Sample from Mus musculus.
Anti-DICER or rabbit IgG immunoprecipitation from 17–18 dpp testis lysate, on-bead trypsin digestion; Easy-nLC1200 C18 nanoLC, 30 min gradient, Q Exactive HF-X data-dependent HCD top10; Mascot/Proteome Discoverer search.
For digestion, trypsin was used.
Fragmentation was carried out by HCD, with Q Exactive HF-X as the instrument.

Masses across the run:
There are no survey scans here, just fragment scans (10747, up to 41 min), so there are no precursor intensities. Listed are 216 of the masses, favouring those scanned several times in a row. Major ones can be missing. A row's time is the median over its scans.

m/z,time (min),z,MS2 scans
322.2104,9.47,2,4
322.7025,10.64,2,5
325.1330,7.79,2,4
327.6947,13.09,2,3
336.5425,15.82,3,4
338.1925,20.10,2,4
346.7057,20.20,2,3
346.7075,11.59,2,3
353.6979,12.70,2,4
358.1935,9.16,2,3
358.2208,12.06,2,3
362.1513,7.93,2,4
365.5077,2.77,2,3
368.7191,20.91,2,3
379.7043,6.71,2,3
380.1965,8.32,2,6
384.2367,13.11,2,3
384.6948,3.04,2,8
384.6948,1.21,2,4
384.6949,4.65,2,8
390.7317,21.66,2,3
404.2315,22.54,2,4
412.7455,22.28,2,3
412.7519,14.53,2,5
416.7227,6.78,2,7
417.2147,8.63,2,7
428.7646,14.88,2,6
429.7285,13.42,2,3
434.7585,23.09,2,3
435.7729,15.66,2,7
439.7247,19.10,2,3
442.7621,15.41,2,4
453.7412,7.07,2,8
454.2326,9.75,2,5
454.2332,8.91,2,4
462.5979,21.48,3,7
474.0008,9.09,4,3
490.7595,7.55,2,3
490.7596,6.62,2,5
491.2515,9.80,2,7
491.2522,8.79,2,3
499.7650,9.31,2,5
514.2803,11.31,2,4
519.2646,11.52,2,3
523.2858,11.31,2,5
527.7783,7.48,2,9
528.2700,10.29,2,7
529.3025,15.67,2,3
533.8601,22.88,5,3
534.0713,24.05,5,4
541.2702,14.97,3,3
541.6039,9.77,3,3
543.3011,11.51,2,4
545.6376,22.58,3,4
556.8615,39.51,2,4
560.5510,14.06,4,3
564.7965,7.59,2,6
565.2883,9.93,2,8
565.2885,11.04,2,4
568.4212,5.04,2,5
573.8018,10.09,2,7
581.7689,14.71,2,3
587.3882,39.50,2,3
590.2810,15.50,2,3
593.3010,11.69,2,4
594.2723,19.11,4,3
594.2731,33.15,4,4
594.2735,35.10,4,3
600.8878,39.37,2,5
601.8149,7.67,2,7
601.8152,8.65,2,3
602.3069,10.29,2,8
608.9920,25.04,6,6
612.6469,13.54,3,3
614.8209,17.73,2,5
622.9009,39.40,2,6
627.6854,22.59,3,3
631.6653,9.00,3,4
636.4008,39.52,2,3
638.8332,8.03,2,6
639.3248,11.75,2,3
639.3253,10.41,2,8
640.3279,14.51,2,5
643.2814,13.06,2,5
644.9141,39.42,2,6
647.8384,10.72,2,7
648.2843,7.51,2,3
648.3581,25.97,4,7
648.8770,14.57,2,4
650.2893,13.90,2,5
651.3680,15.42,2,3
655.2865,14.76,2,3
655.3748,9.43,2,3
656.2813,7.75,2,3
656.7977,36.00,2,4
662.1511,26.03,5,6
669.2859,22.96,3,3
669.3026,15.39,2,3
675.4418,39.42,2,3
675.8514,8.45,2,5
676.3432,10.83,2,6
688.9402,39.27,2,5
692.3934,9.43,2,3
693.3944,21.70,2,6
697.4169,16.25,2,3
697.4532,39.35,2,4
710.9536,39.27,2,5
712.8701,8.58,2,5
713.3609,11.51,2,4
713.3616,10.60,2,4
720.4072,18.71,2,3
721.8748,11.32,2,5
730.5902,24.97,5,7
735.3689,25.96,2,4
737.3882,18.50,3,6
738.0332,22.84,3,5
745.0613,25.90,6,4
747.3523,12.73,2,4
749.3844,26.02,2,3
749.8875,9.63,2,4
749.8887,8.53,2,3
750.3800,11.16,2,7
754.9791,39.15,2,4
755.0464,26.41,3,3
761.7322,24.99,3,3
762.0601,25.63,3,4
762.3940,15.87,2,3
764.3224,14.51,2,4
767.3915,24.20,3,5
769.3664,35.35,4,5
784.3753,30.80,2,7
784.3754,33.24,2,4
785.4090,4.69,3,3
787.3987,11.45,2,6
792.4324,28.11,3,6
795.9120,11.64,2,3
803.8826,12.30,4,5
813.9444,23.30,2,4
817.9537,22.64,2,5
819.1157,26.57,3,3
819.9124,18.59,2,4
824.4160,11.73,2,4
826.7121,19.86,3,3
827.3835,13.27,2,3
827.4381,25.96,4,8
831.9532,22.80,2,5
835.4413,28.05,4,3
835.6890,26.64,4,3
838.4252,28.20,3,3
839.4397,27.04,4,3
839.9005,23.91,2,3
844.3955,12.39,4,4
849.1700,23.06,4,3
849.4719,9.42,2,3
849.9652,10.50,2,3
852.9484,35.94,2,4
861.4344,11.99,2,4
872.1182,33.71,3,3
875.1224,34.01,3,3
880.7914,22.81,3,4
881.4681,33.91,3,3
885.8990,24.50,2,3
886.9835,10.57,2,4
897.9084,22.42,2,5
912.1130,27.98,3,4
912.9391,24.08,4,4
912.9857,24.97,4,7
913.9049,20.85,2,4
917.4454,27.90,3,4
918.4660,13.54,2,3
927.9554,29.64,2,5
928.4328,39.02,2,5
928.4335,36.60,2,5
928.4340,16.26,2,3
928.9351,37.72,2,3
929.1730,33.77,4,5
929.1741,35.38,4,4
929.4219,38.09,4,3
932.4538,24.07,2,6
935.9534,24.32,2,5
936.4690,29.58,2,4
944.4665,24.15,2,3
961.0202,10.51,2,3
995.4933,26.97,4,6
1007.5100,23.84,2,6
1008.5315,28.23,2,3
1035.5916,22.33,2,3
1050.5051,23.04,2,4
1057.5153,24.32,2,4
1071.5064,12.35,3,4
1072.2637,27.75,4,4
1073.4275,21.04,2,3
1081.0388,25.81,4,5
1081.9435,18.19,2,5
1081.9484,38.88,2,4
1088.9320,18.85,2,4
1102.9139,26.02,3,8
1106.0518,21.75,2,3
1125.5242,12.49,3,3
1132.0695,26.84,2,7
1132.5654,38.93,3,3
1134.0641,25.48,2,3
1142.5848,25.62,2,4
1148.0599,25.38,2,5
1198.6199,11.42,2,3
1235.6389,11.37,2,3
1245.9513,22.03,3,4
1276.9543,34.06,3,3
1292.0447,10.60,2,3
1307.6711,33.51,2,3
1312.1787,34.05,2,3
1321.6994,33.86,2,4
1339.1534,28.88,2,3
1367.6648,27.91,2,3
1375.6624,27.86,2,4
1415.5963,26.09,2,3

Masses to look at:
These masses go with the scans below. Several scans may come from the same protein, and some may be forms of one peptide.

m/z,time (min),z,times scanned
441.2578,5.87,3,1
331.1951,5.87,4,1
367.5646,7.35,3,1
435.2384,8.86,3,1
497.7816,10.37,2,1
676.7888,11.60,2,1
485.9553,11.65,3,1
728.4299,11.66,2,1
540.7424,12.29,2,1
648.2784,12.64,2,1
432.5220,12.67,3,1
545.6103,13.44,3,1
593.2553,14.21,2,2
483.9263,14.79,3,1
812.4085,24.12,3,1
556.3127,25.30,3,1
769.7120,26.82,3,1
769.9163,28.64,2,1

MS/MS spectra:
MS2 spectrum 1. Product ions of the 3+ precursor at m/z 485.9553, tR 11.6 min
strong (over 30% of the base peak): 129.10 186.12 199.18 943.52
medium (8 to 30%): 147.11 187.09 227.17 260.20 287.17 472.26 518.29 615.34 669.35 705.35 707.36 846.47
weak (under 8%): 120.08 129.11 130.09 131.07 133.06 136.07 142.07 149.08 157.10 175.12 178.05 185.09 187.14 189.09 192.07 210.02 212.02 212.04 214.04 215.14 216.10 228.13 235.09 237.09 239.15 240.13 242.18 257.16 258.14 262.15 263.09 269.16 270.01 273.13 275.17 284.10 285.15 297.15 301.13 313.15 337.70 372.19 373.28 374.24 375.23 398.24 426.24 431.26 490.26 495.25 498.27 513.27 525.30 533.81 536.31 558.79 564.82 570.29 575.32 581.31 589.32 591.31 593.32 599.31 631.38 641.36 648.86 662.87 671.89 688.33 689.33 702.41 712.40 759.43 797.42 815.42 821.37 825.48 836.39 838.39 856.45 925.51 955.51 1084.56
Assignments:
  147.11 y1+
  275.17 y2+
  374.24 y3+
  431.26 y4+
  518.29 y5+
  631.38 y6+
  702.41 y7+
  759.43 y8+
  846.47 y9+
  943.52 y10+
  472.26 y10++
  536.31 y11++
  564.82 y12++
  615.34 y13++
  671.89 y14++
  227.17 b2+
  825.48 b9+
  129.10 y1-H2O+
  130.09 y1-NH3+
  257.16 y2-H2O+
  258.14 y2-NH3+
  925.51 y10-H2O+
  199.18 a2+
  157.10 internal GV
  185.09 internal PS
  186.12 internal GK
  187.14 internal IT-CO
  215.14 internal IT
  216.10 internal SGA
  228.13 internal VQ
  269.16 internal TGK-H2O
  285.15 internal GVQ
  287.17 internal TGK
  313.15 internal PSGA
  372.19 internal SGVQ
  426.24 internal PSGAI
  513.27 internal PSGAIS
Top hit: IITGKPSGAISGVQK (very strong)
From: Serine/threonine-protein kinase TBK1 (Tbk1, Q9WUN2)

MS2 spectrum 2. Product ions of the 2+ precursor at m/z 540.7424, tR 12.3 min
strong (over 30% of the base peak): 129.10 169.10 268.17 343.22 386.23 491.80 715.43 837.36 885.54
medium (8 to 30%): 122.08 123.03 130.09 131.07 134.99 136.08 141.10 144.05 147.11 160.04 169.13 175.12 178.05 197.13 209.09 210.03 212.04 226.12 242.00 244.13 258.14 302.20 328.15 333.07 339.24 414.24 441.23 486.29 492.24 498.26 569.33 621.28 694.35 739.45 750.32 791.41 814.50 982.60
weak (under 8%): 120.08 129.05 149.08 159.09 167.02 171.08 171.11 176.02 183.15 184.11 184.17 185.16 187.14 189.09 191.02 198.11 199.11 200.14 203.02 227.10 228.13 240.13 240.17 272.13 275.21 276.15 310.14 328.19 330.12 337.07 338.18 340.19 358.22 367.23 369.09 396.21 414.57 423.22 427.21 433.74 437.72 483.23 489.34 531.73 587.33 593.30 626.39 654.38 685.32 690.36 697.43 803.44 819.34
Assignments:
  175.12 y1+
  492.24 y3+
  621.28 y4+
  750.32 y5+
  837.36 y6+
  483.23 y7++
  244.13 b2+
  819.34 y6-H2O+
  226.12 b2-H2O+
  227.10 b2-NH3+
  531.73 precursor-H2O++
  159.09 W immonium
Top hit: DKSEEWMR (strong)
From: Serine/threonine-protein kinase TBK1 (Tbk1, Q9WUN2)

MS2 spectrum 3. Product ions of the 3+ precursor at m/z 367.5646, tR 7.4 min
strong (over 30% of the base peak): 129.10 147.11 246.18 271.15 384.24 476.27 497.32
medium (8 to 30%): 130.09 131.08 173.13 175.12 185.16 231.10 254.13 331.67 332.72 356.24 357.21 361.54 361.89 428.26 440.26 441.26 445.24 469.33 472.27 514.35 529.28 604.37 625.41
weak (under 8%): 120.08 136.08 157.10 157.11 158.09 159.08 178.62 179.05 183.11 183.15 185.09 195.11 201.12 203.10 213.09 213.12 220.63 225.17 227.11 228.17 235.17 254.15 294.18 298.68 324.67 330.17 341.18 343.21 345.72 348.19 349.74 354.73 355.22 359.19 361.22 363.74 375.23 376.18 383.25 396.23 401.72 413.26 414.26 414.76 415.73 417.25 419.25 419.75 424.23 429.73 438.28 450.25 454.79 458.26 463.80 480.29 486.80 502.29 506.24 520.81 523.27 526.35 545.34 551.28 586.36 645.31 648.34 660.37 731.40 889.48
Assignments:
  147.11 y1+
  246.18 y2+
  375.23 y3+
  476.27 y4+
  604.37 y5+
  271.15 b2+
  384.24 b3+
  497.32 b4+
  625.41 b5+
  363.74 b6++
  428.26 b7++
  129.10 y1-H2O+
  130.09 y1-NH3+
  228.17 y2-H2O+
  357.21 y3-H2O+
  458.26 y4-H2O+
  586.36 y5-H2O+
  294.18 y5-NH3++
  254.13 b2-NH3+
  480.29 b4-NH3+
  354.73 b6-H2O++
  355.22 b6-NH3++
  419.25 b7-H2O++
  356.24 a3+
  469.33 a4+
  361.89 precursor-NH3+++
  203.10 internal TE-CO
  213.09 internal TE-H2O
  231.10 internal TE
  330.17 internal TEV
  341.18 internal KTE-H2O
  359.19 internal KTE
Top hit: NRIIKTEVK (very strong)
From: Large ribosomal subunit protein eL14 (Rpl14, Q9CR57)

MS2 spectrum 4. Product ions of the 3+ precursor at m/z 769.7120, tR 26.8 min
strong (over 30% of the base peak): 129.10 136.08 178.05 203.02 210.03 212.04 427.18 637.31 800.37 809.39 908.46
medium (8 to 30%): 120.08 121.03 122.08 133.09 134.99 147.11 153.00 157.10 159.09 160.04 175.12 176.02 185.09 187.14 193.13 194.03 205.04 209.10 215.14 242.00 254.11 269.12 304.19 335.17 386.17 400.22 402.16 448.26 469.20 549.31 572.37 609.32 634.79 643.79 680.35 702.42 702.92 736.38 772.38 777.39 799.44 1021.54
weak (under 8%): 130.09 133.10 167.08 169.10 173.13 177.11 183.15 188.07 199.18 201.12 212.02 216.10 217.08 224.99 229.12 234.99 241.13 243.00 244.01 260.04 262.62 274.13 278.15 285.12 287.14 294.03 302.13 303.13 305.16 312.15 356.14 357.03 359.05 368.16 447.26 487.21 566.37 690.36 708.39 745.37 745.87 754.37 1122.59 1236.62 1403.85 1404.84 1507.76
Assignments:
  147.11 y1+
  278.15 y2+
  335.17 y3+
  448.26 y4+
  549.31 y5+
  680.35 y6+
  809.39 y7+
  908.46 y8+
  1021.54 y9+
  1122.59 y10+
  1236.62 y11+
  1507.76 y14+
  754.37 y14++
  209.10 b2+
  356.14 b3+
  427.18 b4+
  262.62 b5++
  637.31 b6+
  800.37 b7+
  643.79 b12++
  129.10 y1-H2O+
  130.09 y1-NH3+
  745.37 y14-H2O++
  745.87 y14-NH3++
  736.38 b7-CH4SO+
  634.79 b12-H2O++
  609.32 a6+
  772.38 a7+
  285.12 internal SNT-H2O
  303.13 internal SNT
  386.17 internal PSSN
  487.21 internal PSSNT
  136.08 Y immonium
Top hit: HAM[+15.9949]APIYPSSNTLVEMTLGMK (very strong)
From: Serine/threonine-protein kinase TBK1 (Tbk1, Q9WUN2)

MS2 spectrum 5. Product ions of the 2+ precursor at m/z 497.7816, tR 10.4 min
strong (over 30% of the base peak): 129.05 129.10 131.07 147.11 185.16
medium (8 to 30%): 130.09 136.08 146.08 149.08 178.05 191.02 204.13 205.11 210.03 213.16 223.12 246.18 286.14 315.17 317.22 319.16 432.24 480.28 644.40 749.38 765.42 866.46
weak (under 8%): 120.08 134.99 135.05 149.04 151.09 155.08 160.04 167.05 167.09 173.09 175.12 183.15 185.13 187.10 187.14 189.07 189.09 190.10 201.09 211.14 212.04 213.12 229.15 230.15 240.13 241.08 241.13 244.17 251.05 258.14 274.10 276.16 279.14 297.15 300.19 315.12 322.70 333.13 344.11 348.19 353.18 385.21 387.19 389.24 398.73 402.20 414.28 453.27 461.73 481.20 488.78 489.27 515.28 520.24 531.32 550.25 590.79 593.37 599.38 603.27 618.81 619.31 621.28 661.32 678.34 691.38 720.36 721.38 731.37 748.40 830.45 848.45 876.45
Assignments:
  147.11 y1+
  246.18 y2+
  317.22 y3+
  480.28 y4+
  593.37 y5+
  765.42 y7+
  866.46 y8+
  230.15 b2+
  402.20 b4+
  515.28 b5+
  258.14 b5++
  678.34 b6+
  749.38 b7+
  848.45 b8+
  129.10 y1-H2O+
  130.09 y1-NH3+
  229.15 y2-NH3+
  300.19 y3-NH3+
  213.12 b2-NH3+
  661.32 b6-NH3+
  731.37 b7-H2O+
  830.45 b8-H2O+
  721.38 a7+
  488.78 precursor-H2O++
  489.27 precursor-NH3++
  274.10 internal TGD
  286.14 internal GDL
  348.19 internal LYA
  387.19 internal TGDL
  136.08 Y immonium
Top hit: KTGDLYAVK (very strong)
From: Serine/threonine-protein kinase TBK1 (Tbk1, Q9WUN2)

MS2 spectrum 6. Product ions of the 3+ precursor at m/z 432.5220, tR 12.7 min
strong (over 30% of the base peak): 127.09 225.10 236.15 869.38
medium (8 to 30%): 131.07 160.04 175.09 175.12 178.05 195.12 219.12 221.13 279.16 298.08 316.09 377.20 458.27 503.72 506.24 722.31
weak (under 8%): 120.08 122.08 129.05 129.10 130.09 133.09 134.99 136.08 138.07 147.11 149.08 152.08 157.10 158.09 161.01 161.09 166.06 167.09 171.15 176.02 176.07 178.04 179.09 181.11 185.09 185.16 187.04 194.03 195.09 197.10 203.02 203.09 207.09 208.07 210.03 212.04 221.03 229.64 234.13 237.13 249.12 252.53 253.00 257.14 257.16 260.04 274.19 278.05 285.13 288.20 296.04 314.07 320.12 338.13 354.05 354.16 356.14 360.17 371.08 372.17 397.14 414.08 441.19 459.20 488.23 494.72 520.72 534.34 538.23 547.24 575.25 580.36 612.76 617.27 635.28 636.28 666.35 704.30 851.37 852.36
Assignments:
  175.12 y1+
  274.19 y2+
  377.20 y3+
  506.24 y4+
  635.28 y5+
  722.31 y6+
  869.38 y7+
  503.72 y8++
  547.24 y9++
  612.76 y10++
  203.09 b2+
  158.09 y1-NH3+
  257.16 y2-NH3+
  360.17 y3-NH3+
  488.23 y4-H2O+
  617.27 y5-H2O+
  704.30 y6-H2O+
  851.37 y7-H2O+
  852.36 y7-NH3+
  494.72 y8-H2O++
  538.23 y9-H2O++
  175.09 a2+
  338.13 internal MSH-H2O
  354.16 internal SHF-H2O
  356.14 internal MSH
  372.17 internal SHF
  459.20 internal SHFS
  120.08 F immonium
Top hit: AMSHFSEECVR (very strong)
From: Serine/threonine-protein kinase TBK1 (Tbk1, Q9WUN2)

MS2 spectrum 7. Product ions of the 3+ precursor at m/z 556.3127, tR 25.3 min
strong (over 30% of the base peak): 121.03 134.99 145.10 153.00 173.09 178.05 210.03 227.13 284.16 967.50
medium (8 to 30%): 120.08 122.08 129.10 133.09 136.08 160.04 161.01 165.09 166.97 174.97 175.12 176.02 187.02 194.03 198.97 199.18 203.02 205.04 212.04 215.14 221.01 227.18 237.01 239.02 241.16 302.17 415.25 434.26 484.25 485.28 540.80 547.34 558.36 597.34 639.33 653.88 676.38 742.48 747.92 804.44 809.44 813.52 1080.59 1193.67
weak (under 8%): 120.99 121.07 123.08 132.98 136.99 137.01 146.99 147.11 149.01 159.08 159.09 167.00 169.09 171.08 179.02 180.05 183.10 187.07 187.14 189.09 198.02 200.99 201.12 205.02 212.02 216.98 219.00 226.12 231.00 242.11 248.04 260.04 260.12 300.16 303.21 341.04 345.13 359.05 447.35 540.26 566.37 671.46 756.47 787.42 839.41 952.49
Assignments:
  147.11 y1+
  303.21 y2+
  434.26 y3+
  547.34 y4+
  676.38 y5+
  804.44 y6+
  967.50 y7+
  484.25 y7++
  1080.59 y8+
  540.80 y8++
  1193.67 y9+
  597.34 y9++
  653.88 y10++
  747.92 y12++
  173.09 b2+
  260.12 b3+
  129.10 y1-H2O+
  787.42 y6-NH3+
  242.11 b3-H2O+
  145.10 a2+
  284.16 internal STL-H2O
  302.17 internal STL
  415.25 internal STLL
  136.08 Y immonium
Top hit: TASTLLLYQELMRK (very strong)
From: Serine/threonine-protein kinase TBK1 (Tbk1, Q9WUN2)

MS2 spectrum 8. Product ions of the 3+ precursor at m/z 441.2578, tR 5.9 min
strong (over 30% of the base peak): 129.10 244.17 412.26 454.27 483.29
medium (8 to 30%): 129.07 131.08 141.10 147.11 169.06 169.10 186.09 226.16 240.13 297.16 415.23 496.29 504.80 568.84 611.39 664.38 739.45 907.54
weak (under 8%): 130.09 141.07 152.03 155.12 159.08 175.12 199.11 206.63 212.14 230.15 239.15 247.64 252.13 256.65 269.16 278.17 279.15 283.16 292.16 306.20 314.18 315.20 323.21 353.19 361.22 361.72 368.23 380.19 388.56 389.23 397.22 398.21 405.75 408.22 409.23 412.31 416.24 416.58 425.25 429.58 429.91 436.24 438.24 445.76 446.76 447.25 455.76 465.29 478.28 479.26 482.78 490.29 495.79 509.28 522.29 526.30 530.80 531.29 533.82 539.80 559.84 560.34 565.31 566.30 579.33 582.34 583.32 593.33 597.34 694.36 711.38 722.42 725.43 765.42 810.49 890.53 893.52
Assignments:
  147.11 y1+
  244.17 y2+
  315.20 y3+
  412.26 y4+
  206.63 y4++
  483.29 y5+
  611.39 y6+
  306.20 y6++
  739.45 y7+
  810.49 y8+
  405.75 y8++
  907.54 y9+
  454.27 y9++
  504.80 y10++
  568.84 y11++
  186.09 b2+
  314.18 b3+
  415.23 b4+
  256.65 b5++
  583.32 b6+
  292.16 b6++
  711.38 b7+
  455.76 b9++
  539.80 b11++
  129.10 y1-H2O+
  130.09 y1-NH3+
  226.16 y2-H2O+
  722.42 y7-NH3+
  361.72 y7-NH3++
  445.76 y9-NH3++
  495.79 y10-H2O++
  496.29 y10-NH3++
  559.84 y11-H2O++
  169.06 b2-NH3+
  297.16 b3-NH3+
  397.22 b4-H2O+
  398.21 b4-NH3+
  247.64 b5-H2O++
  565.31 b6-H2O+
  566.30 b6-NH3+
  283.16 b6-H2O++
  446.76 b9-H2O++
  447.25 b9-NH3++
  530.80 b11-H2O++
  531.29 b11-NH3++
  579.33 b12-H2O++
  141.10 internal PA-CO
  169.10 internal PA
  199.11 internal TP
  212.14 internal KT-H2O
  230.15 internal KT
  240.13 internal APA
  368.23 internal KAPA
  425.25 internal PAQK
  560.34 y11-H2O++ iso1
Top hit: GQKTPAQKAPAPK (very strong)
From: Large ribosomal subunit protein eL14 (Rpl14, Q9CR57)

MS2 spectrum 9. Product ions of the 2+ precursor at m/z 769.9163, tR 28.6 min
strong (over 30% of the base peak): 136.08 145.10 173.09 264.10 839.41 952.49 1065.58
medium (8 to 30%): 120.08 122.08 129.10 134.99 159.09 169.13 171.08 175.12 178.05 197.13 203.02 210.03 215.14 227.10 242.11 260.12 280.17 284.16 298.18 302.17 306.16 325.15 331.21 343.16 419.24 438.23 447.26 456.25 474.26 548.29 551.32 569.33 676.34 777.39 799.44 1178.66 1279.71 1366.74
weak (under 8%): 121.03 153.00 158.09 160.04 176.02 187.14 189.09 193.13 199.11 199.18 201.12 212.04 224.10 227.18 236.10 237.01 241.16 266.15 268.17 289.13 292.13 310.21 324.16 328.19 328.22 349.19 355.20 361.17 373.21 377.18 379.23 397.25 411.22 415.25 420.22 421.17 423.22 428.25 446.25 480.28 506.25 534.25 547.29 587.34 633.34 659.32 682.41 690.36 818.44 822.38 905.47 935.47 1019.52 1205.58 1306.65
Compared with scan 7, this peptide measures about 128.10 Da lighter. Recurring here: that scan's b2+ and b3+. Shifted by that mass: that scan's y2+ to 175.12 (y1+ here), y3+ to 306.16 (y2+ here), y4+ to 419.24 (y3+ here), y5+ to 548.29 (y4+ here), y6+ to 676.34 (y5+ here).
Assignments:
  175.12 y1+
  306.16 y2+
  419.24 y3+
  548.29 y4+
  676.34 y5+
  839.41 y6+
  952.49 y7+
  1065.58 y8+
  1178.66 y9+
  1279.71 y10+
  1366.74 y11+
  173.09 b2+
  260.12 b3+
  361.17 b4+
  474.26 b5+
  587.34 b6+
  158.09 y1-NH3+
  289.13 y2-NH3+
  659.32 y5-NH3+
  822.38 y6-NH3+
  935.47 y7-NH3+
  242.11 b3-H2O+
  343.16 b4-H2O+
  456.25 b5-H2O+
  569.33 b6-H2O+
  682.41 b7-H2O+
  145.10 a2+
  171.08 internal ST-H2O
  187.14 internal TL-CO
  189.09 internal ST
  197.13 internal TL-H2O
  199.18 internal LL-CO
  215.14 internal TL
  227.18 internal LL
  284.16 internal STL-H2O
  292.13 internal YQ
  302.17 internal STL
  310.21 internal TLL-H2O
  328.22 internal TLL
  373.21 internal ASTL
  415.25 internal STLL
  421.17 internal YQE
  136.08 Y immonium
Top hit: TASTLLLYQELMR (very strong)
From: Serine/threonine-protein kinase TBK1 (Tbk1, Q9WUN2)

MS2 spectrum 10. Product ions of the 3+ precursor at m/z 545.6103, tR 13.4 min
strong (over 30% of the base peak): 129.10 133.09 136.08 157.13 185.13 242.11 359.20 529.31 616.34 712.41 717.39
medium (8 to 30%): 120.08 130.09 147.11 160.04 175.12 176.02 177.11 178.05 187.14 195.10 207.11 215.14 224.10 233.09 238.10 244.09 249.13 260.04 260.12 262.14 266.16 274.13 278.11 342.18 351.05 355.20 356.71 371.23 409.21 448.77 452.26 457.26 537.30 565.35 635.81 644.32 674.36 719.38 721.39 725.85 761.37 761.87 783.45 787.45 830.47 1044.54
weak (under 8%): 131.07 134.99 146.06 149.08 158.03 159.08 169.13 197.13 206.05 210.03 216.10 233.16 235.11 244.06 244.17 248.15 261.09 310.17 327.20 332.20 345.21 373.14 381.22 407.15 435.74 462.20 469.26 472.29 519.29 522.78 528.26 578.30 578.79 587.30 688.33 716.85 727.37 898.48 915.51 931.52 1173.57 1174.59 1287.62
Assignments:
  147.11 y1+
  262.14 y2+
  409.21 y3+
  537.30 y4+
  674.36 y5+
  787.45 y6+
  915.51 y7+
  1044.54 y8+
  522.78 y8++
  1173.57 y9+
  587.30 y9++
  1287.62 y10+
  644.32 y10++
  725.85 y11++
  761.37 y12++
  185.13 b2+
  129.10 y1-H2O+
  130.09 y1-NH3+
  519.29 y4-H2O+
  898.48 y7-NH3+
  578.30 y9-H2O++
  635.81 y10-NH3++
  716.85 y11-H2O++
  157.13 a2+
  373.14 internal NEE
  407.15 internal YNE
  528.26 internal HKFD
  120.08 F immonium
  136.08 Y immonium
  578.79 y9-H2O++ iso1
  761.87 y12++ iso1
Top hit: LAYNEEQIHKFDK (very strong)
From: Serine/threonine-protein kinase TBK1 (Tbk1, Q9WUN2)

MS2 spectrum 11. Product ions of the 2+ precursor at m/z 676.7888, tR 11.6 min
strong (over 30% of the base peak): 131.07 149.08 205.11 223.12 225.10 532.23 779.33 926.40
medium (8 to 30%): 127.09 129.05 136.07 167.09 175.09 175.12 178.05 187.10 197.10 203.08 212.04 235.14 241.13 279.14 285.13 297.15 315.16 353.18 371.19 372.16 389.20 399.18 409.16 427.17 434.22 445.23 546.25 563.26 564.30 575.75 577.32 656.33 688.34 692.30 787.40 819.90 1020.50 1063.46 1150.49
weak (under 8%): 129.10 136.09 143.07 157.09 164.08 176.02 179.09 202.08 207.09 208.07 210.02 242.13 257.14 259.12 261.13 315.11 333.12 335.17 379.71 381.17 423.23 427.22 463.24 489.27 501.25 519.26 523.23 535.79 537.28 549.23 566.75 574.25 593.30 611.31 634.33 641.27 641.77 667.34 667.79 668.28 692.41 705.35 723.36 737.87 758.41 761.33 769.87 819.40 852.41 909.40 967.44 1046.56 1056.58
Compared with scan 6, this peptide measures about 57.02 Da heavier. Recurring here: scan 6's b2+ and y1+. Moved by the same mass: scan 6's y3+ to 434.22, y4+ to 563.26, y5+ to 692.30, y6+ to 779.33, y7+ to 926.40.
Assignments:
  175.12 y1+
  434.22 y3+
  563.26 y4+
  692.30 y5+
  779.33 y6+
  926.40 y7+
  1063.46 y8+
  532.23 y8++
  1150.49 y9+
  575.75 y9++
  641.27 y10++
  203.08 b2+
  574.25 b5+
  761.33 y6-H2O+
  523.23 y8-H2O++
  566.75 y9-H2O++
  409.16 b4-H2O+
  175.09 a2+
  546.25 a5+
  667.79 precursor-H2O++
  668.28 precursor-NH3++
  641.77 y10++ iso1
Top hit: AMSHFSEEC[+57.0215]VR (very strong)
From: Serine/threonine-protein kinase TBK1 (Tbk1, Q9WUN2)

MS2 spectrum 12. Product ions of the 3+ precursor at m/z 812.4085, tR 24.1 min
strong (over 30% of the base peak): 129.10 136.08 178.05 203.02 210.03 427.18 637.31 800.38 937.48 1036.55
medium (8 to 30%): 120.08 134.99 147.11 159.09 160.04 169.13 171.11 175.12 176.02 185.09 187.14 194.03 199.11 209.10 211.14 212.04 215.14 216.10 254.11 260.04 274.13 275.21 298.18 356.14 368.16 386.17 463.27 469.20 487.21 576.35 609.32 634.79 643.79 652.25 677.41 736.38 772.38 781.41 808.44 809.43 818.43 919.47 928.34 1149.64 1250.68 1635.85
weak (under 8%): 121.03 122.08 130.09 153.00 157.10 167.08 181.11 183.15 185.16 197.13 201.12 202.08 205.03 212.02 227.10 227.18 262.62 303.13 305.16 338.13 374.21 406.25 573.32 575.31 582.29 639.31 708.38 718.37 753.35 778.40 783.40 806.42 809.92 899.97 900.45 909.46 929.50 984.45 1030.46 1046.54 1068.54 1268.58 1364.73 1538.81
Relative to scan 4, this peptide measures about 128.09 Da heavier. Recurring here: that scan's b2+, b3+, b4+, b5++, b6+, b7+, b12++ and y1+. Shifted by that mass: that scan's y2+ to 406.25 (y3+ here), y3+ to 463.27 (y4+ here), y4+ to 576.35 (y5+ here), y5+ to 677.41 (y6+ here), y6+ to 808.44 (y7+ here).
Assignments:
  147.11 y1+
  275.21 y2+
  406.25 y3+
  463.27 y4+
  576.35 y5+
  677.41 y6+
  808.44 y7+
  937.48 y8+
  1036.55 y9+
  1149.64 y10+
  1250.68 y11+
  1364.73 y12+
  1635.85 y15+
  818.43 y15++
  209.10 b2+
  356.14 b3+
  427.18 b4+
  262.62 b5++
  637.31 b6+
  800.38 b7+
  984.45 b9+
  643.79 b12++
  129.10 y1-H2O+
  130.09 y1-NH3+
  919.47 y8-H2O+
  809.92 y15-NH3++
  338.13 b3-H2O+
  573.32 b6-CH4SO+
  736.38 b7-CH4SO+
  1268.58 b12-H2O+
  634.79 b12-H2O++
  181.11 a2+
  609.32 a6+
  772.38 a7+
  157.10 internal PS-CO
  167.08 internal PS-H2O
  171.11 internal LG
  183.15 internal PI-CO
  185.09 internal PS
  187.14 internal TL-CO
  197.13 internal TL-H2O
  202.08 internal SN
  211.14 internal PI
  215.14 internal TL
  216.10 internal NT
  303.13 internal SNT
  374.21 internal PIY
  386.17 internal PSSN
  487.21 internal PSSNT
  136.08 Y immonium
Top hit: HAM[+15.9949]APIYPSSNTLVEMTLGMKK (very strong)
From: Serine/threonine-protein kinase TBK1 (Tbk1, Q9WUN2)

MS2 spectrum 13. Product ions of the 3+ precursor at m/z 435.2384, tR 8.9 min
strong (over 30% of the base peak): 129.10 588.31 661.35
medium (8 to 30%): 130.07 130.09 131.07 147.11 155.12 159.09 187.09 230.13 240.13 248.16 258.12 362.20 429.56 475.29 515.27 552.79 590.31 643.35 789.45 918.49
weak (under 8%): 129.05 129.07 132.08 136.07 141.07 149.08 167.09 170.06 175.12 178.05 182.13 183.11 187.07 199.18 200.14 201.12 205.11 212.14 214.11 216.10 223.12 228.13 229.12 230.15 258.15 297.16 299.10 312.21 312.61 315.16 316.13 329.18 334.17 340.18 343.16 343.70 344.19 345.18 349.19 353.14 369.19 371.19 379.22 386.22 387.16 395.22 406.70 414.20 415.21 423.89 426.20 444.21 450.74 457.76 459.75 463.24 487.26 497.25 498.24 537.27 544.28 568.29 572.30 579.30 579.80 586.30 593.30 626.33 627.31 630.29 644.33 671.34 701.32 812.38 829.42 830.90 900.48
Assignments:
  147.11 y1+
  248.16 y2+
  362.20 y3+
  475.29 y4+
  590.31 y5+
  661.35 y6+
  789.45 y7+
  395.22 y7++
  918.49 y8+
  459.75 y8++
  552.79 y9++
  588.31 y10++
  200.14 b2+
  386.22 b3+
  515.27 b4+
  643.35 b5+
  829.42 b7+
  415.21 b7++
  579.30 b10++
  129.10 y1-H2O+
  130.09 y1-NH3+
  230.15 y2-H2O+
  344.19 y3-H2O+
  345.18 y3-NH3+
  572.30 y5-H2O+
  900.48 y8-H2O+
  450.74 y8-H2O++
  544.28 y9-NH3++
  579.80 y10-NH3++
  182.13 b2-H2O+
  183.11 b2-NH3+
  369.19 b3-NH3+
  497.25 b4-H2O+
  498.24 b4-NH3+
  626.33 b5-NH3+
  349.19 b6-NH3++
  812.38 b7-NH3+
  406.70 b7-NH3++
  463.24 b8-NH3++
  487.26 a4+
  429.56 precursor-NH3+++
  187.07 internal AD
  201.12 internal DI-CO
  216.10 internal NT
  228.13 internal IN
  229.12 internal DI
  230.13 internal AW-CO
  240.13 internal EK-H2O
  258.12 internal AW
  258.15 internal EK
  315.16 internal KAD
  316.13 internal WE
  329.18 internal EKA
  343.16 internal DIN
  387.16 internal AWE
  414.20 internal ADIN
  444.21 internal EKAD
  159.09 W immonium
Top hit: KAWEKADINTK (very strong)
From: Large ribosomal subunit protein eL14 (Rpl14, Q9CR57)

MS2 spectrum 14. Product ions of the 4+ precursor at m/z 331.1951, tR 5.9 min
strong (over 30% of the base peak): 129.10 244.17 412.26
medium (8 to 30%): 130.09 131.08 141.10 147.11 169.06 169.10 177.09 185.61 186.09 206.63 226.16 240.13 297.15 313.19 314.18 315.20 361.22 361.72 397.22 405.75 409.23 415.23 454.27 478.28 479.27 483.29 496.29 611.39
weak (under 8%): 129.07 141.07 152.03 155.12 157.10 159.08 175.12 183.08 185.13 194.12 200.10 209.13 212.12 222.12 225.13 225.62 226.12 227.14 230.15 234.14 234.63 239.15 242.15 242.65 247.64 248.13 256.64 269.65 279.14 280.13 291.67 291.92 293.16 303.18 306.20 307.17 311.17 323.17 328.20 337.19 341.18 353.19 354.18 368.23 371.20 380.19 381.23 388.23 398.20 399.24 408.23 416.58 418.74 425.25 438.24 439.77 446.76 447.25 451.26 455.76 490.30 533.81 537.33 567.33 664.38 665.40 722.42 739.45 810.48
The same neutral mass as scan 8, in a different charge state and at about the same time. Shared peaks include that scan's y4++, y5+, y6+, y6++, y7+, y8+, y8++ and y9++.
Assignments:
  147.11 y1+
  244.17 y2+
  315.20 y3+
  412.26 y4+
  206.63 y4++
  483.29 y5+
  242.15 y5++
  611.39 y6+
  306.20 y6++
  739.45 y7+
  810.48 y8+
  405.75 y8++
  454.27 y9++
  303.18 y9+++
  186.09 b2+
  314.18 b3+
  415.23 b4+
  256.64 b5++
  455.76 b9++
  129.10 y1-H2O+
  130.09 y1-NH3+
  226.16 y2-H2O+
  227.14 y2-NH3+
  722.42 y7-NH3+
  361.72 y7-NH3++
  169.06 b2-NH3+
  297.15 b3-NH3+
  397.22 b4-H2O+
  398.20 b4-NH3+
  247.64 b5-H2O++
  248.13 b5-NH3++
  447.25 b9-NH3++
  141.10 internal PA-CO
  169.10 internal PA
  200.10 internal AQ
  230.15 internal KT
  240.13 internal APA
  328.20 internal AQK
  337.19 internal APAP
  368.23 internal KAPA
  425.25 internal PAQK
  496.29 internal PAQKA
Top hit: GQKTPAQKAPAPK (very strong)
From: Large ribosomal subunit protein eL14 (Rpl14, Q9CR57)

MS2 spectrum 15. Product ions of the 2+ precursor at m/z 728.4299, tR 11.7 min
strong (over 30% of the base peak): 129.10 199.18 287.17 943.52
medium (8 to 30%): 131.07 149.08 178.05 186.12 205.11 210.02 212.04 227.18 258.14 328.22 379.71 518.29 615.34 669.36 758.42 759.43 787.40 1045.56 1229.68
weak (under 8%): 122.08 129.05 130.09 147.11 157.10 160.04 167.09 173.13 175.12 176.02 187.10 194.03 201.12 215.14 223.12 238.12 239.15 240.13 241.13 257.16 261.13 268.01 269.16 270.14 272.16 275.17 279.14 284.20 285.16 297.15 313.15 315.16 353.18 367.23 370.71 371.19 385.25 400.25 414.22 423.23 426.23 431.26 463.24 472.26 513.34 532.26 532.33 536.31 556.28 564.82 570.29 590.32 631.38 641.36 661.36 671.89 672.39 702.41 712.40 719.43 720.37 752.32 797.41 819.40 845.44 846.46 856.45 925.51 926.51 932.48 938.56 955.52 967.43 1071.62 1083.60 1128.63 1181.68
Same neutral mass as scan 1, in a different charge state and at about the same time. Recurring here: that scan's y8+, y9+, y10+, y10++, y11++, y12++, y13++ and y14++.
Assignments:
  147.11 y1+
  275.17 y2+
  431.26 y4+
  518.29 y5+
  631.38 y6+
  702.41 y7+
  759.43 y8+
  846.46 y9+
  943.52 y10+
  472.26 y10++
  1071.62 y11+
  536.31 y11++
  1128.63 y12+
  564.82 y12++
  1229.68 y13+
  615.34 y13++
  671.89 y14++
  227.18 b2+
  328.22 b3+
  385.25 b4+
  513.34 b5+
  938.56 b10+
  1181.68 b13+
  129.10 y1-H2O+
  130.09 y1-NH3+
  257.16 y2-H2O+
  258.14 y2-NH3+
  925.51 y10-H2O+
  367.23 b4-H2O+
  199.18 a2+
  719.43 precursor-H2O++
  157.10 internal GV
  173.13 internal IS-CO
  186.12 internal GK
  201.12 internal IS
  215.14 internal IT
  269.16 internal TGK-H2O
  272.16 internal ITG
  285.16 internal GVQ
  287.17 internal TGK
  313.15 internal PSGA
  400.25 internal ITGK
  426.23 internal PSGAI
  672.39 y14++ iso1
Top hit: IITGKPSGAISGVQK (very strong)
From: Serine/threonine-protein kinase TBK1 (Tbk1, Q9WUN2)

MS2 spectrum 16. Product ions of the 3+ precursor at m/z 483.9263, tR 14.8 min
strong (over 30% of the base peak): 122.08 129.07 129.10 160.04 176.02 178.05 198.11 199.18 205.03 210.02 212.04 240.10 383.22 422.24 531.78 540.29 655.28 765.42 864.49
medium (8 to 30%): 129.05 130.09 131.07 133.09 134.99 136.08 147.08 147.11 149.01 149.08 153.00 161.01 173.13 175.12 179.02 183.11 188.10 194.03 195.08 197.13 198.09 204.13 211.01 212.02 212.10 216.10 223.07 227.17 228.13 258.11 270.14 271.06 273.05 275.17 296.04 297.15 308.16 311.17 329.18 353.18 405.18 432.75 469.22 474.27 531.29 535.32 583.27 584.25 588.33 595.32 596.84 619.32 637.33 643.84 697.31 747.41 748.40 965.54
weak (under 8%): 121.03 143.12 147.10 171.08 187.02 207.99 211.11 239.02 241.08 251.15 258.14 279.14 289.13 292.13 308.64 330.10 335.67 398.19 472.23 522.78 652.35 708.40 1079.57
Assignments:
  147.11 y1+
  595.32 y4+
  708.40 y5+
  765.42 y6+
  383.22 y6++
  864.49 y7+
  432.75 y7++
  965.54 y8+
  1079.57 y9+
  540.29 y9++
  596.84 y10++
  258.11 b2+
  129.10 y1-H2O+
  130.09 y1-NH3+
  258.14 y2-H2O+
  211.11 y3-H2O++
  747.41 y6-H2O+
  474.27 y8-H2O++
  531.29 y9-H2O++
  531.78 y9-NH3++
  588.33 y10-NH3++
  652.35 y11-NH3++
  240.10 b2-H2O+
  241.08 b2-NH3+
  353.18 b3-H2O+
  311.17 internal LNT-H2O
  329.18 internal LNT
  136.08 Y immonium
Top hit: EQLNTVGLRYEK (very strong)
From: Serine/threonine-protein kinase TBK1 (Tbk1, Q9WUN2)

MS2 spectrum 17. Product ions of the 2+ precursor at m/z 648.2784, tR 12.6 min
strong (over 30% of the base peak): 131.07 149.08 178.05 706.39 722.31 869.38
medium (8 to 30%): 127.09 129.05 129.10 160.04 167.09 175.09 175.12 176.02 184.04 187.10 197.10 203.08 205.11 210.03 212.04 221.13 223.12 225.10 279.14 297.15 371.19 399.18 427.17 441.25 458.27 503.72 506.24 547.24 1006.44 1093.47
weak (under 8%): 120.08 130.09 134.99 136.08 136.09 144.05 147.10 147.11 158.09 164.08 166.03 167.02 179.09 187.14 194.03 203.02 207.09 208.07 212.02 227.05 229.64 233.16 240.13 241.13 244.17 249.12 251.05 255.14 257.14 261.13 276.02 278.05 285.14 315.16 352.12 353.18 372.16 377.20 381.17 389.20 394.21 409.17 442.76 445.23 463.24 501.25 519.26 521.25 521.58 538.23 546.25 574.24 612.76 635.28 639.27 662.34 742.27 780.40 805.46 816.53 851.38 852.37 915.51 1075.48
Same neutral mass as scan 6, at another charge and at about the same time. Shared peaks include that scan's y3+, y4+, y5+, y6+, y7+, y8++, y9++ and y10++.
Assignments:
  175.12 y1+
  377.20 y3+
  506.24 y4+
  635.28 y5+
  722.31 y6+
  869.38 y7+
  1006.44 y8+
  503.72 y8++
  1093.47 y9+
  547.24 y9++
  612.76 y10++
  203.08 b2+
  427.17 b4+
  574.24 b5+
  158.09 y1-NH3+
  409.17 b4-H2O+
  175.09 a2+
  399.18 a4+
  546.25 a5+
  639.27 precursor-H2O++
  120.08 F immonium
Top hit: AMSHFSEECVR (very strong)
From: Serine/threonine-protein kinase TBK1 (Tbk1, Q9WUN2)

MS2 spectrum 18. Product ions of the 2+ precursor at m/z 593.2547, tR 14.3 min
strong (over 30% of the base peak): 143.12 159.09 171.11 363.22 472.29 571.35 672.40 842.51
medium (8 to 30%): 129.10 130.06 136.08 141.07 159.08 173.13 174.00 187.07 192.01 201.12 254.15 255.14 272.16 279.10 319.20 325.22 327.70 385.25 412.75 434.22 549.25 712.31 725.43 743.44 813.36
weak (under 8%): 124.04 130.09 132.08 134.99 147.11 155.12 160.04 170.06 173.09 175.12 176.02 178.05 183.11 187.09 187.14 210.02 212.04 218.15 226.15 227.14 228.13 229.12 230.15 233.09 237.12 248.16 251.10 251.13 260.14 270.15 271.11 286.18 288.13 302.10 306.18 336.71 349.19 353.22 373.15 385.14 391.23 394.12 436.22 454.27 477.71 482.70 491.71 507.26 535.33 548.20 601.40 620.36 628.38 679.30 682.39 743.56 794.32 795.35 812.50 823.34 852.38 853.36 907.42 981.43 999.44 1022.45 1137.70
Assignments:
  147.11 y1+
  218.15 y2+
  349.19 y3+
  436.22 y4+
  507.26 y5+
  679.30 y7+
  794.32 y8+
  907.42 y9+
  1022.45 y10+
  279.10 b2+
  129.10 y1-H2O+
  130.09 y1-NH3+
  201.12 y2-NH3+
  251.10 a2+
  136.08 Y immonium
Top hit: YDLDGDASMAK (strong)
From: Serine/threonine-protein kinase TBK1 (Tbk1, Q9WUN2)

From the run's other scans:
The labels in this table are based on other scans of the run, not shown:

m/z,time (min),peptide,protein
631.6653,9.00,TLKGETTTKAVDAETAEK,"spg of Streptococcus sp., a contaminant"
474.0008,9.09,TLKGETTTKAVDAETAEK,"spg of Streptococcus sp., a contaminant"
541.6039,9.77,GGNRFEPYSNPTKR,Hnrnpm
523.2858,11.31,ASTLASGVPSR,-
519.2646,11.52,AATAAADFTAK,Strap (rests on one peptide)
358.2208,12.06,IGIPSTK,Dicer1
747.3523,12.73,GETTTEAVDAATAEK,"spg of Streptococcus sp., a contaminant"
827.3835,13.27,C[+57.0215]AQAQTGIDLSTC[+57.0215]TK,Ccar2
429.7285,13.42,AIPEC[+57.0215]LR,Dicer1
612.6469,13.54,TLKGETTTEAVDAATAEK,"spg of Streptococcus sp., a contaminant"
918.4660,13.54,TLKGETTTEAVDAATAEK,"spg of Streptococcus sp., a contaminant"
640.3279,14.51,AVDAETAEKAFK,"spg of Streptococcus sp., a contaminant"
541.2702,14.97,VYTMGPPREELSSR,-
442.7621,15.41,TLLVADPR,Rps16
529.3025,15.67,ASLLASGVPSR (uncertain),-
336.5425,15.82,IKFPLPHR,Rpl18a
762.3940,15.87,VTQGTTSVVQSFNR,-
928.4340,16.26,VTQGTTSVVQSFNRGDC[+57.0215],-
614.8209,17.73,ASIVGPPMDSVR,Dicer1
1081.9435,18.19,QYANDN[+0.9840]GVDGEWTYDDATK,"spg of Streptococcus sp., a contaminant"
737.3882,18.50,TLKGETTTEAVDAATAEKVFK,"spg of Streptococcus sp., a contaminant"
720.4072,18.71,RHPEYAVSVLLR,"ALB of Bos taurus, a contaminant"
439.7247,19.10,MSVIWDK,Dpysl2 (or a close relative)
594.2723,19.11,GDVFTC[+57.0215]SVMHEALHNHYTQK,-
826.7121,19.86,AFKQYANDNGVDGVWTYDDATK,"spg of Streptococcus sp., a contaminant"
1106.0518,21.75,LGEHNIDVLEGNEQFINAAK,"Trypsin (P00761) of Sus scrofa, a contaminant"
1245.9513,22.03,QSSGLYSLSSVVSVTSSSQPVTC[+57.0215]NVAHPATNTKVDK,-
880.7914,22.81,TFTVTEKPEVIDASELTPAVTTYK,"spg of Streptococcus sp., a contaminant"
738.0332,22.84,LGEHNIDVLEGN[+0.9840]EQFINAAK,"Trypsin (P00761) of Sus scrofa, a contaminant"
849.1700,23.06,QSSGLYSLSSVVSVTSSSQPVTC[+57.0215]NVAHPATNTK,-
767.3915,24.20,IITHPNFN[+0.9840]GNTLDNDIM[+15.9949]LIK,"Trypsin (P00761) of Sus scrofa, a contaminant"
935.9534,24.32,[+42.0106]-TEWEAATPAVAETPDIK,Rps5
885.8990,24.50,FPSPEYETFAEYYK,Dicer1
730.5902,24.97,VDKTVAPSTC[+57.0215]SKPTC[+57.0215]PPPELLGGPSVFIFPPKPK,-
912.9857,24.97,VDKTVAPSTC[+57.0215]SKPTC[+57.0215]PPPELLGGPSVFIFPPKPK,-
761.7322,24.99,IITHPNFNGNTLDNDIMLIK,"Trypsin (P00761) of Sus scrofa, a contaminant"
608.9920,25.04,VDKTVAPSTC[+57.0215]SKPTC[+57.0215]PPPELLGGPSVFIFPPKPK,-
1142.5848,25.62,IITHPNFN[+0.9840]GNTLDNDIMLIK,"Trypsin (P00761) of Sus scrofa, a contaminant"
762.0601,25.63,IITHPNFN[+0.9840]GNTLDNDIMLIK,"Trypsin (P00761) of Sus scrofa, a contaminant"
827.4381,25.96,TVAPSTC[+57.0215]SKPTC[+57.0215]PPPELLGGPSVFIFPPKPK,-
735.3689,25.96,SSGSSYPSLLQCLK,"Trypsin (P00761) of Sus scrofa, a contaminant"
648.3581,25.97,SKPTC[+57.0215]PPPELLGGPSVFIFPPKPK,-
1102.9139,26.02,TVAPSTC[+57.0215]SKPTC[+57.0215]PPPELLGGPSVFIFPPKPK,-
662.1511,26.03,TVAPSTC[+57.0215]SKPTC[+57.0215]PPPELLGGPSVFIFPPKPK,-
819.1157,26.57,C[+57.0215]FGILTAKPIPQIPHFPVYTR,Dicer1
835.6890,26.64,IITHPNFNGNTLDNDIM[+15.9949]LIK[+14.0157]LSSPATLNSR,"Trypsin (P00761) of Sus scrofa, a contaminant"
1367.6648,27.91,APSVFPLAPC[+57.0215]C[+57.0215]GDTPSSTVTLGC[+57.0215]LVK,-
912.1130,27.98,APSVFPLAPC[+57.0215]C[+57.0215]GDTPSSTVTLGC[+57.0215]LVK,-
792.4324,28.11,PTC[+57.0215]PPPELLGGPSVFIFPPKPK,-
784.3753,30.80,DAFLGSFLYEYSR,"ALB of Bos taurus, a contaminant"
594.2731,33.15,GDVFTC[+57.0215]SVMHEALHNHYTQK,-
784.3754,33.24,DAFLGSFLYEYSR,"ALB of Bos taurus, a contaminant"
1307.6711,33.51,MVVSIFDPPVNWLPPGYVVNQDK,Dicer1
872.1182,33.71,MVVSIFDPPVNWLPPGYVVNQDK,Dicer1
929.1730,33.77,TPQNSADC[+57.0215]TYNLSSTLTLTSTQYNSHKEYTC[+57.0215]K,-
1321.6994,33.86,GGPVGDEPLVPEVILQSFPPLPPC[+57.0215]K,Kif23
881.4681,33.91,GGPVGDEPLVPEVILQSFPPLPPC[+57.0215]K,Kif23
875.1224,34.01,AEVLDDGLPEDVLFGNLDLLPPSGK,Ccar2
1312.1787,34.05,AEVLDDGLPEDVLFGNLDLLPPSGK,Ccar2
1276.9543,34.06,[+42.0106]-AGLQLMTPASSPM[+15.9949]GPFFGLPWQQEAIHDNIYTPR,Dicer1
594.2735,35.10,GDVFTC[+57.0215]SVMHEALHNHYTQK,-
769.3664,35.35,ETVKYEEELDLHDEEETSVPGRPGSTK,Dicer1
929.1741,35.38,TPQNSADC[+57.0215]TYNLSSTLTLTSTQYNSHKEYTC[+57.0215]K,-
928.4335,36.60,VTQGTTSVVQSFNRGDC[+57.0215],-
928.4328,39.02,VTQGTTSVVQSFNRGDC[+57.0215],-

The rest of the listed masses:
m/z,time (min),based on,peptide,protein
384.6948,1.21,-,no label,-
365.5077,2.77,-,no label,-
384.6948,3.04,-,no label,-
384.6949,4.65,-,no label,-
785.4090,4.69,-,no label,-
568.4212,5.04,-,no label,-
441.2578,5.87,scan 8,GQKTPAQKAPAPK,Rpl14
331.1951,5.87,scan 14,GQKTPAQKAPAPK,Rpl14
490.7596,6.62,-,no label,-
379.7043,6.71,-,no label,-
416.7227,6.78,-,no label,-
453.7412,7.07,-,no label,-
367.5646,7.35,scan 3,NRIIKTEVK,Rpl14
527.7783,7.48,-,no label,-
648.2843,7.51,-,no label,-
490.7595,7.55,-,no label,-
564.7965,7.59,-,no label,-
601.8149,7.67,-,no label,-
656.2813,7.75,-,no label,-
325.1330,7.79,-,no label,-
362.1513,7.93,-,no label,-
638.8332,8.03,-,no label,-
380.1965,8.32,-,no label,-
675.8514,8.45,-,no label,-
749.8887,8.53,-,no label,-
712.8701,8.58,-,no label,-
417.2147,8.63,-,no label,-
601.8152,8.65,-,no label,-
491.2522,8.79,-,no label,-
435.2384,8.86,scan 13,KAWEKADINTK,Rpl14
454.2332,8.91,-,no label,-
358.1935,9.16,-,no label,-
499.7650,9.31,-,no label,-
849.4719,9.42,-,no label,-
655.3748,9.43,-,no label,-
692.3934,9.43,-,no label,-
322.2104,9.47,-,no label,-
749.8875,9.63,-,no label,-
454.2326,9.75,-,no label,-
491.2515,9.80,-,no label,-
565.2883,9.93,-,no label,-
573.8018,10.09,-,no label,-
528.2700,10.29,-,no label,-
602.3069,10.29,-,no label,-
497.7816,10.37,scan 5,KTGDLYAVK,Tbk1
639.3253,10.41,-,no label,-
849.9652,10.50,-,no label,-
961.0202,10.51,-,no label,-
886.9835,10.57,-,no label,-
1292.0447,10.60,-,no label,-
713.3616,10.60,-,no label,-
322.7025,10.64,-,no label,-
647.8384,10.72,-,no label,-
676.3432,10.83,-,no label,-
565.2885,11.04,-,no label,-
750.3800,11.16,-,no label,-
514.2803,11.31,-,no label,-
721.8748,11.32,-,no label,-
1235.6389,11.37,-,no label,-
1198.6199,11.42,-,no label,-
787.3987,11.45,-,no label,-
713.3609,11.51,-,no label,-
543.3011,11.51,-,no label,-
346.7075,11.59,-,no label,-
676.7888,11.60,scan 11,AMSHFSEEC[+57.0215]VR,Tbk1
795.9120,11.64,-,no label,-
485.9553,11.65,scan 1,IITGKPSGAISGVQK,Tbk1
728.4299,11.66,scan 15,IITGKPSGAISGVQK,Tbk1
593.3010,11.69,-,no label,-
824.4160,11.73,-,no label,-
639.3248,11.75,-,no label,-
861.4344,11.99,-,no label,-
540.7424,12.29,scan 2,DKSEEWMR,Tbk1
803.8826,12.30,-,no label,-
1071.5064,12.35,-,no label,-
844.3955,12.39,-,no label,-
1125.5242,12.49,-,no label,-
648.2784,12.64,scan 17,AMSHFSEECVR,Tbk1
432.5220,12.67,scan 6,AMSHFSEECVR,Tbk1
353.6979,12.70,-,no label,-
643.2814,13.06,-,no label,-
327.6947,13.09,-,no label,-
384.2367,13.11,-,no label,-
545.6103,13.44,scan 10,LAYNEEQIHKFDK,Tbk1
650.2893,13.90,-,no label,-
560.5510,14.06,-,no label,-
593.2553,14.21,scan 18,YDLDGDASMAK,Tbk1
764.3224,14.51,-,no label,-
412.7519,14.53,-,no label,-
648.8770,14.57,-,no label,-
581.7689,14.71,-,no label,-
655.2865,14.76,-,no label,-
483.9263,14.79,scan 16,EQLNTVGLRYEK,Tbk1
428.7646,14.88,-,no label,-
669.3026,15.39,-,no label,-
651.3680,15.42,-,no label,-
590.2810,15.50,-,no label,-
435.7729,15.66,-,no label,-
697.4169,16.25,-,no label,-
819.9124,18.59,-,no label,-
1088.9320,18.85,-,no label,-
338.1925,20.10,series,"probably an ethoxylated polymer, in a series 44.026 Da apart in neutral mass",-
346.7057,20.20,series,"probably an ethoxylated polymer, in a series 44.026 Da apart in neutral mass",-
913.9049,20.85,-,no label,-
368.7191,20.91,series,"probably an ethoxylated polymer, in a series 44.026 Da apart in neutral mass",-
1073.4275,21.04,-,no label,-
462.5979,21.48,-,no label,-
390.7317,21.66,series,"probably an ethoxylated polymer, in a series 44.026 Da apart in neutral mass",-
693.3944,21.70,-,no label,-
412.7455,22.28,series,"probably an ethoxylated polymer, in a series 44.026 Da apart in neutral mass",-
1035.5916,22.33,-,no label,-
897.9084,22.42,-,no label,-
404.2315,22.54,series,"probably an ethoxylated polymer, in a series 44.026 Da apart in neutral mass",-
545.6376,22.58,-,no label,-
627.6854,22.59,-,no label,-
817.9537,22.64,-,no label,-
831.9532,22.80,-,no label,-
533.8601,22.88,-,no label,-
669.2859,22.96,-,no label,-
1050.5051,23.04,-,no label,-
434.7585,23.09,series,"probably an ethoxylated polymer, in a series 44.026 Da apart in neutral mass",-
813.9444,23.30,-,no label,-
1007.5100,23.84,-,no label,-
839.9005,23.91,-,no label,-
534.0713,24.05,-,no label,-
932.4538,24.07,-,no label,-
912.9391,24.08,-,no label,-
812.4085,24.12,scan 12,HAM[+15.9949]APIYPSSNTLVEMTLGMKK,Tbk1
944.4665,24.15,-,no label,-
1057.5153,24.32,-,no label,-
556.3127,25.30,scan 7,TASTLLLYQELMRK,Tbk1
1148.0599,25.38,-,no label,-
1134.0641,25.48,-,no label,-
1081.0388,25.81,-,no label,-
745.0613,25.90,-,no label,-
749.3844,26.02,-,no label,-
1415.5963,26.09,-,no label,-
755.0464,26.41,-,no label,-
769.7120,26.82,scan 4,HAM[+15.9949]APIYPSSNTLVEMTLGMK,Tbk1
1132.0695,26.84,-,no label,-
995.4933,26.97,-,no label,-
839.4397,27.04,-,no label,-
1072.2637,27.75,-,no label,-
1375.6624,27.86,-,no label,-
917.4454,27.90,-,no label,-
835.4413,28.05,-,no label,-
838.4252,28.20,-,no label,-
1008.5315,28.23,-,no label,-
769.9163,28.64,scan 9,TASTLLLYQELMR,Tbk1
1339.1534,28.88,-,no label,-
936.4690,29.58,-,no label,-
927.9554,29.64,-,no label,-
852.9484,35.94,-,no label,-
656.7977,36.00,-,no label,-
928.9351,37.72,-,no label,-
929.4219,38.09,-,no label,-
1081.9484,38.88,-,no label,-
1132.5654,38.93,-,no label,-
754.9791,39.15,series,"probably an ethoxylated polymer, in a series 44.026 Da apart in neutral mass",-
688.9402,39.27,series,"probably an ethoxylated polymer, in a series 44.026 Da apart in neutral mass",-
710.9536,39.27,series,"probably an ethoxylated polymer, in a series 44.026 Da apart in neutral mass",-
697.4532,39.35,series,"probably an ethoxylated polymer, in a series 44.026 Da apart in neutral mass",-
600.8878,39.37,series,"probably an ethoxylated polymer, in a series 44.026 Da apart in neutral mass",-
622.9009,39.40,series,"probably an ethoxylated polymer, in a series 44.026 Da apart in neutral mass",-
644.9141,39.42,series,"probably an ethoxylated polymer, in a series 44.026 Da apart in neutral mass",-
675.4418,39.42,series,"probably an ethoxylated polymer, in a series 44.026 Da apart in neutral mass",-
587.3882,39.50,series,"probably an ethoxylated polymer, in a series 44.026 Da apart in neutral mass",-
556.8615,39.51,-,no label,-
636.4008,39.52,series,"probably an ethoxylated polymer, in a series 44.026 Da apart in neutral mass",-

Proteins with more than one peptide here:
- Scans 1, 2, 4, 5, 6, 7, 9, 10, 11, 12, 15, 16, 17 and 18: 11 peptides of Serine/threonine-protein kinase TBK1 (Tbk1, Q9WUN2). These scans cover residues 30-38, 237-251, 385-396, 406-416, 428-441, 575-587, 597-607, 614-621 and 671-692 of its 729 residues.
- Scans 3, 8, 13 and 14: 3 peptides of Large ribosomal subunit protein eL14 (Rpl14, Q9CR57). These scans cover residues 75-85, 120-128 and 199-211 of its 217 residues.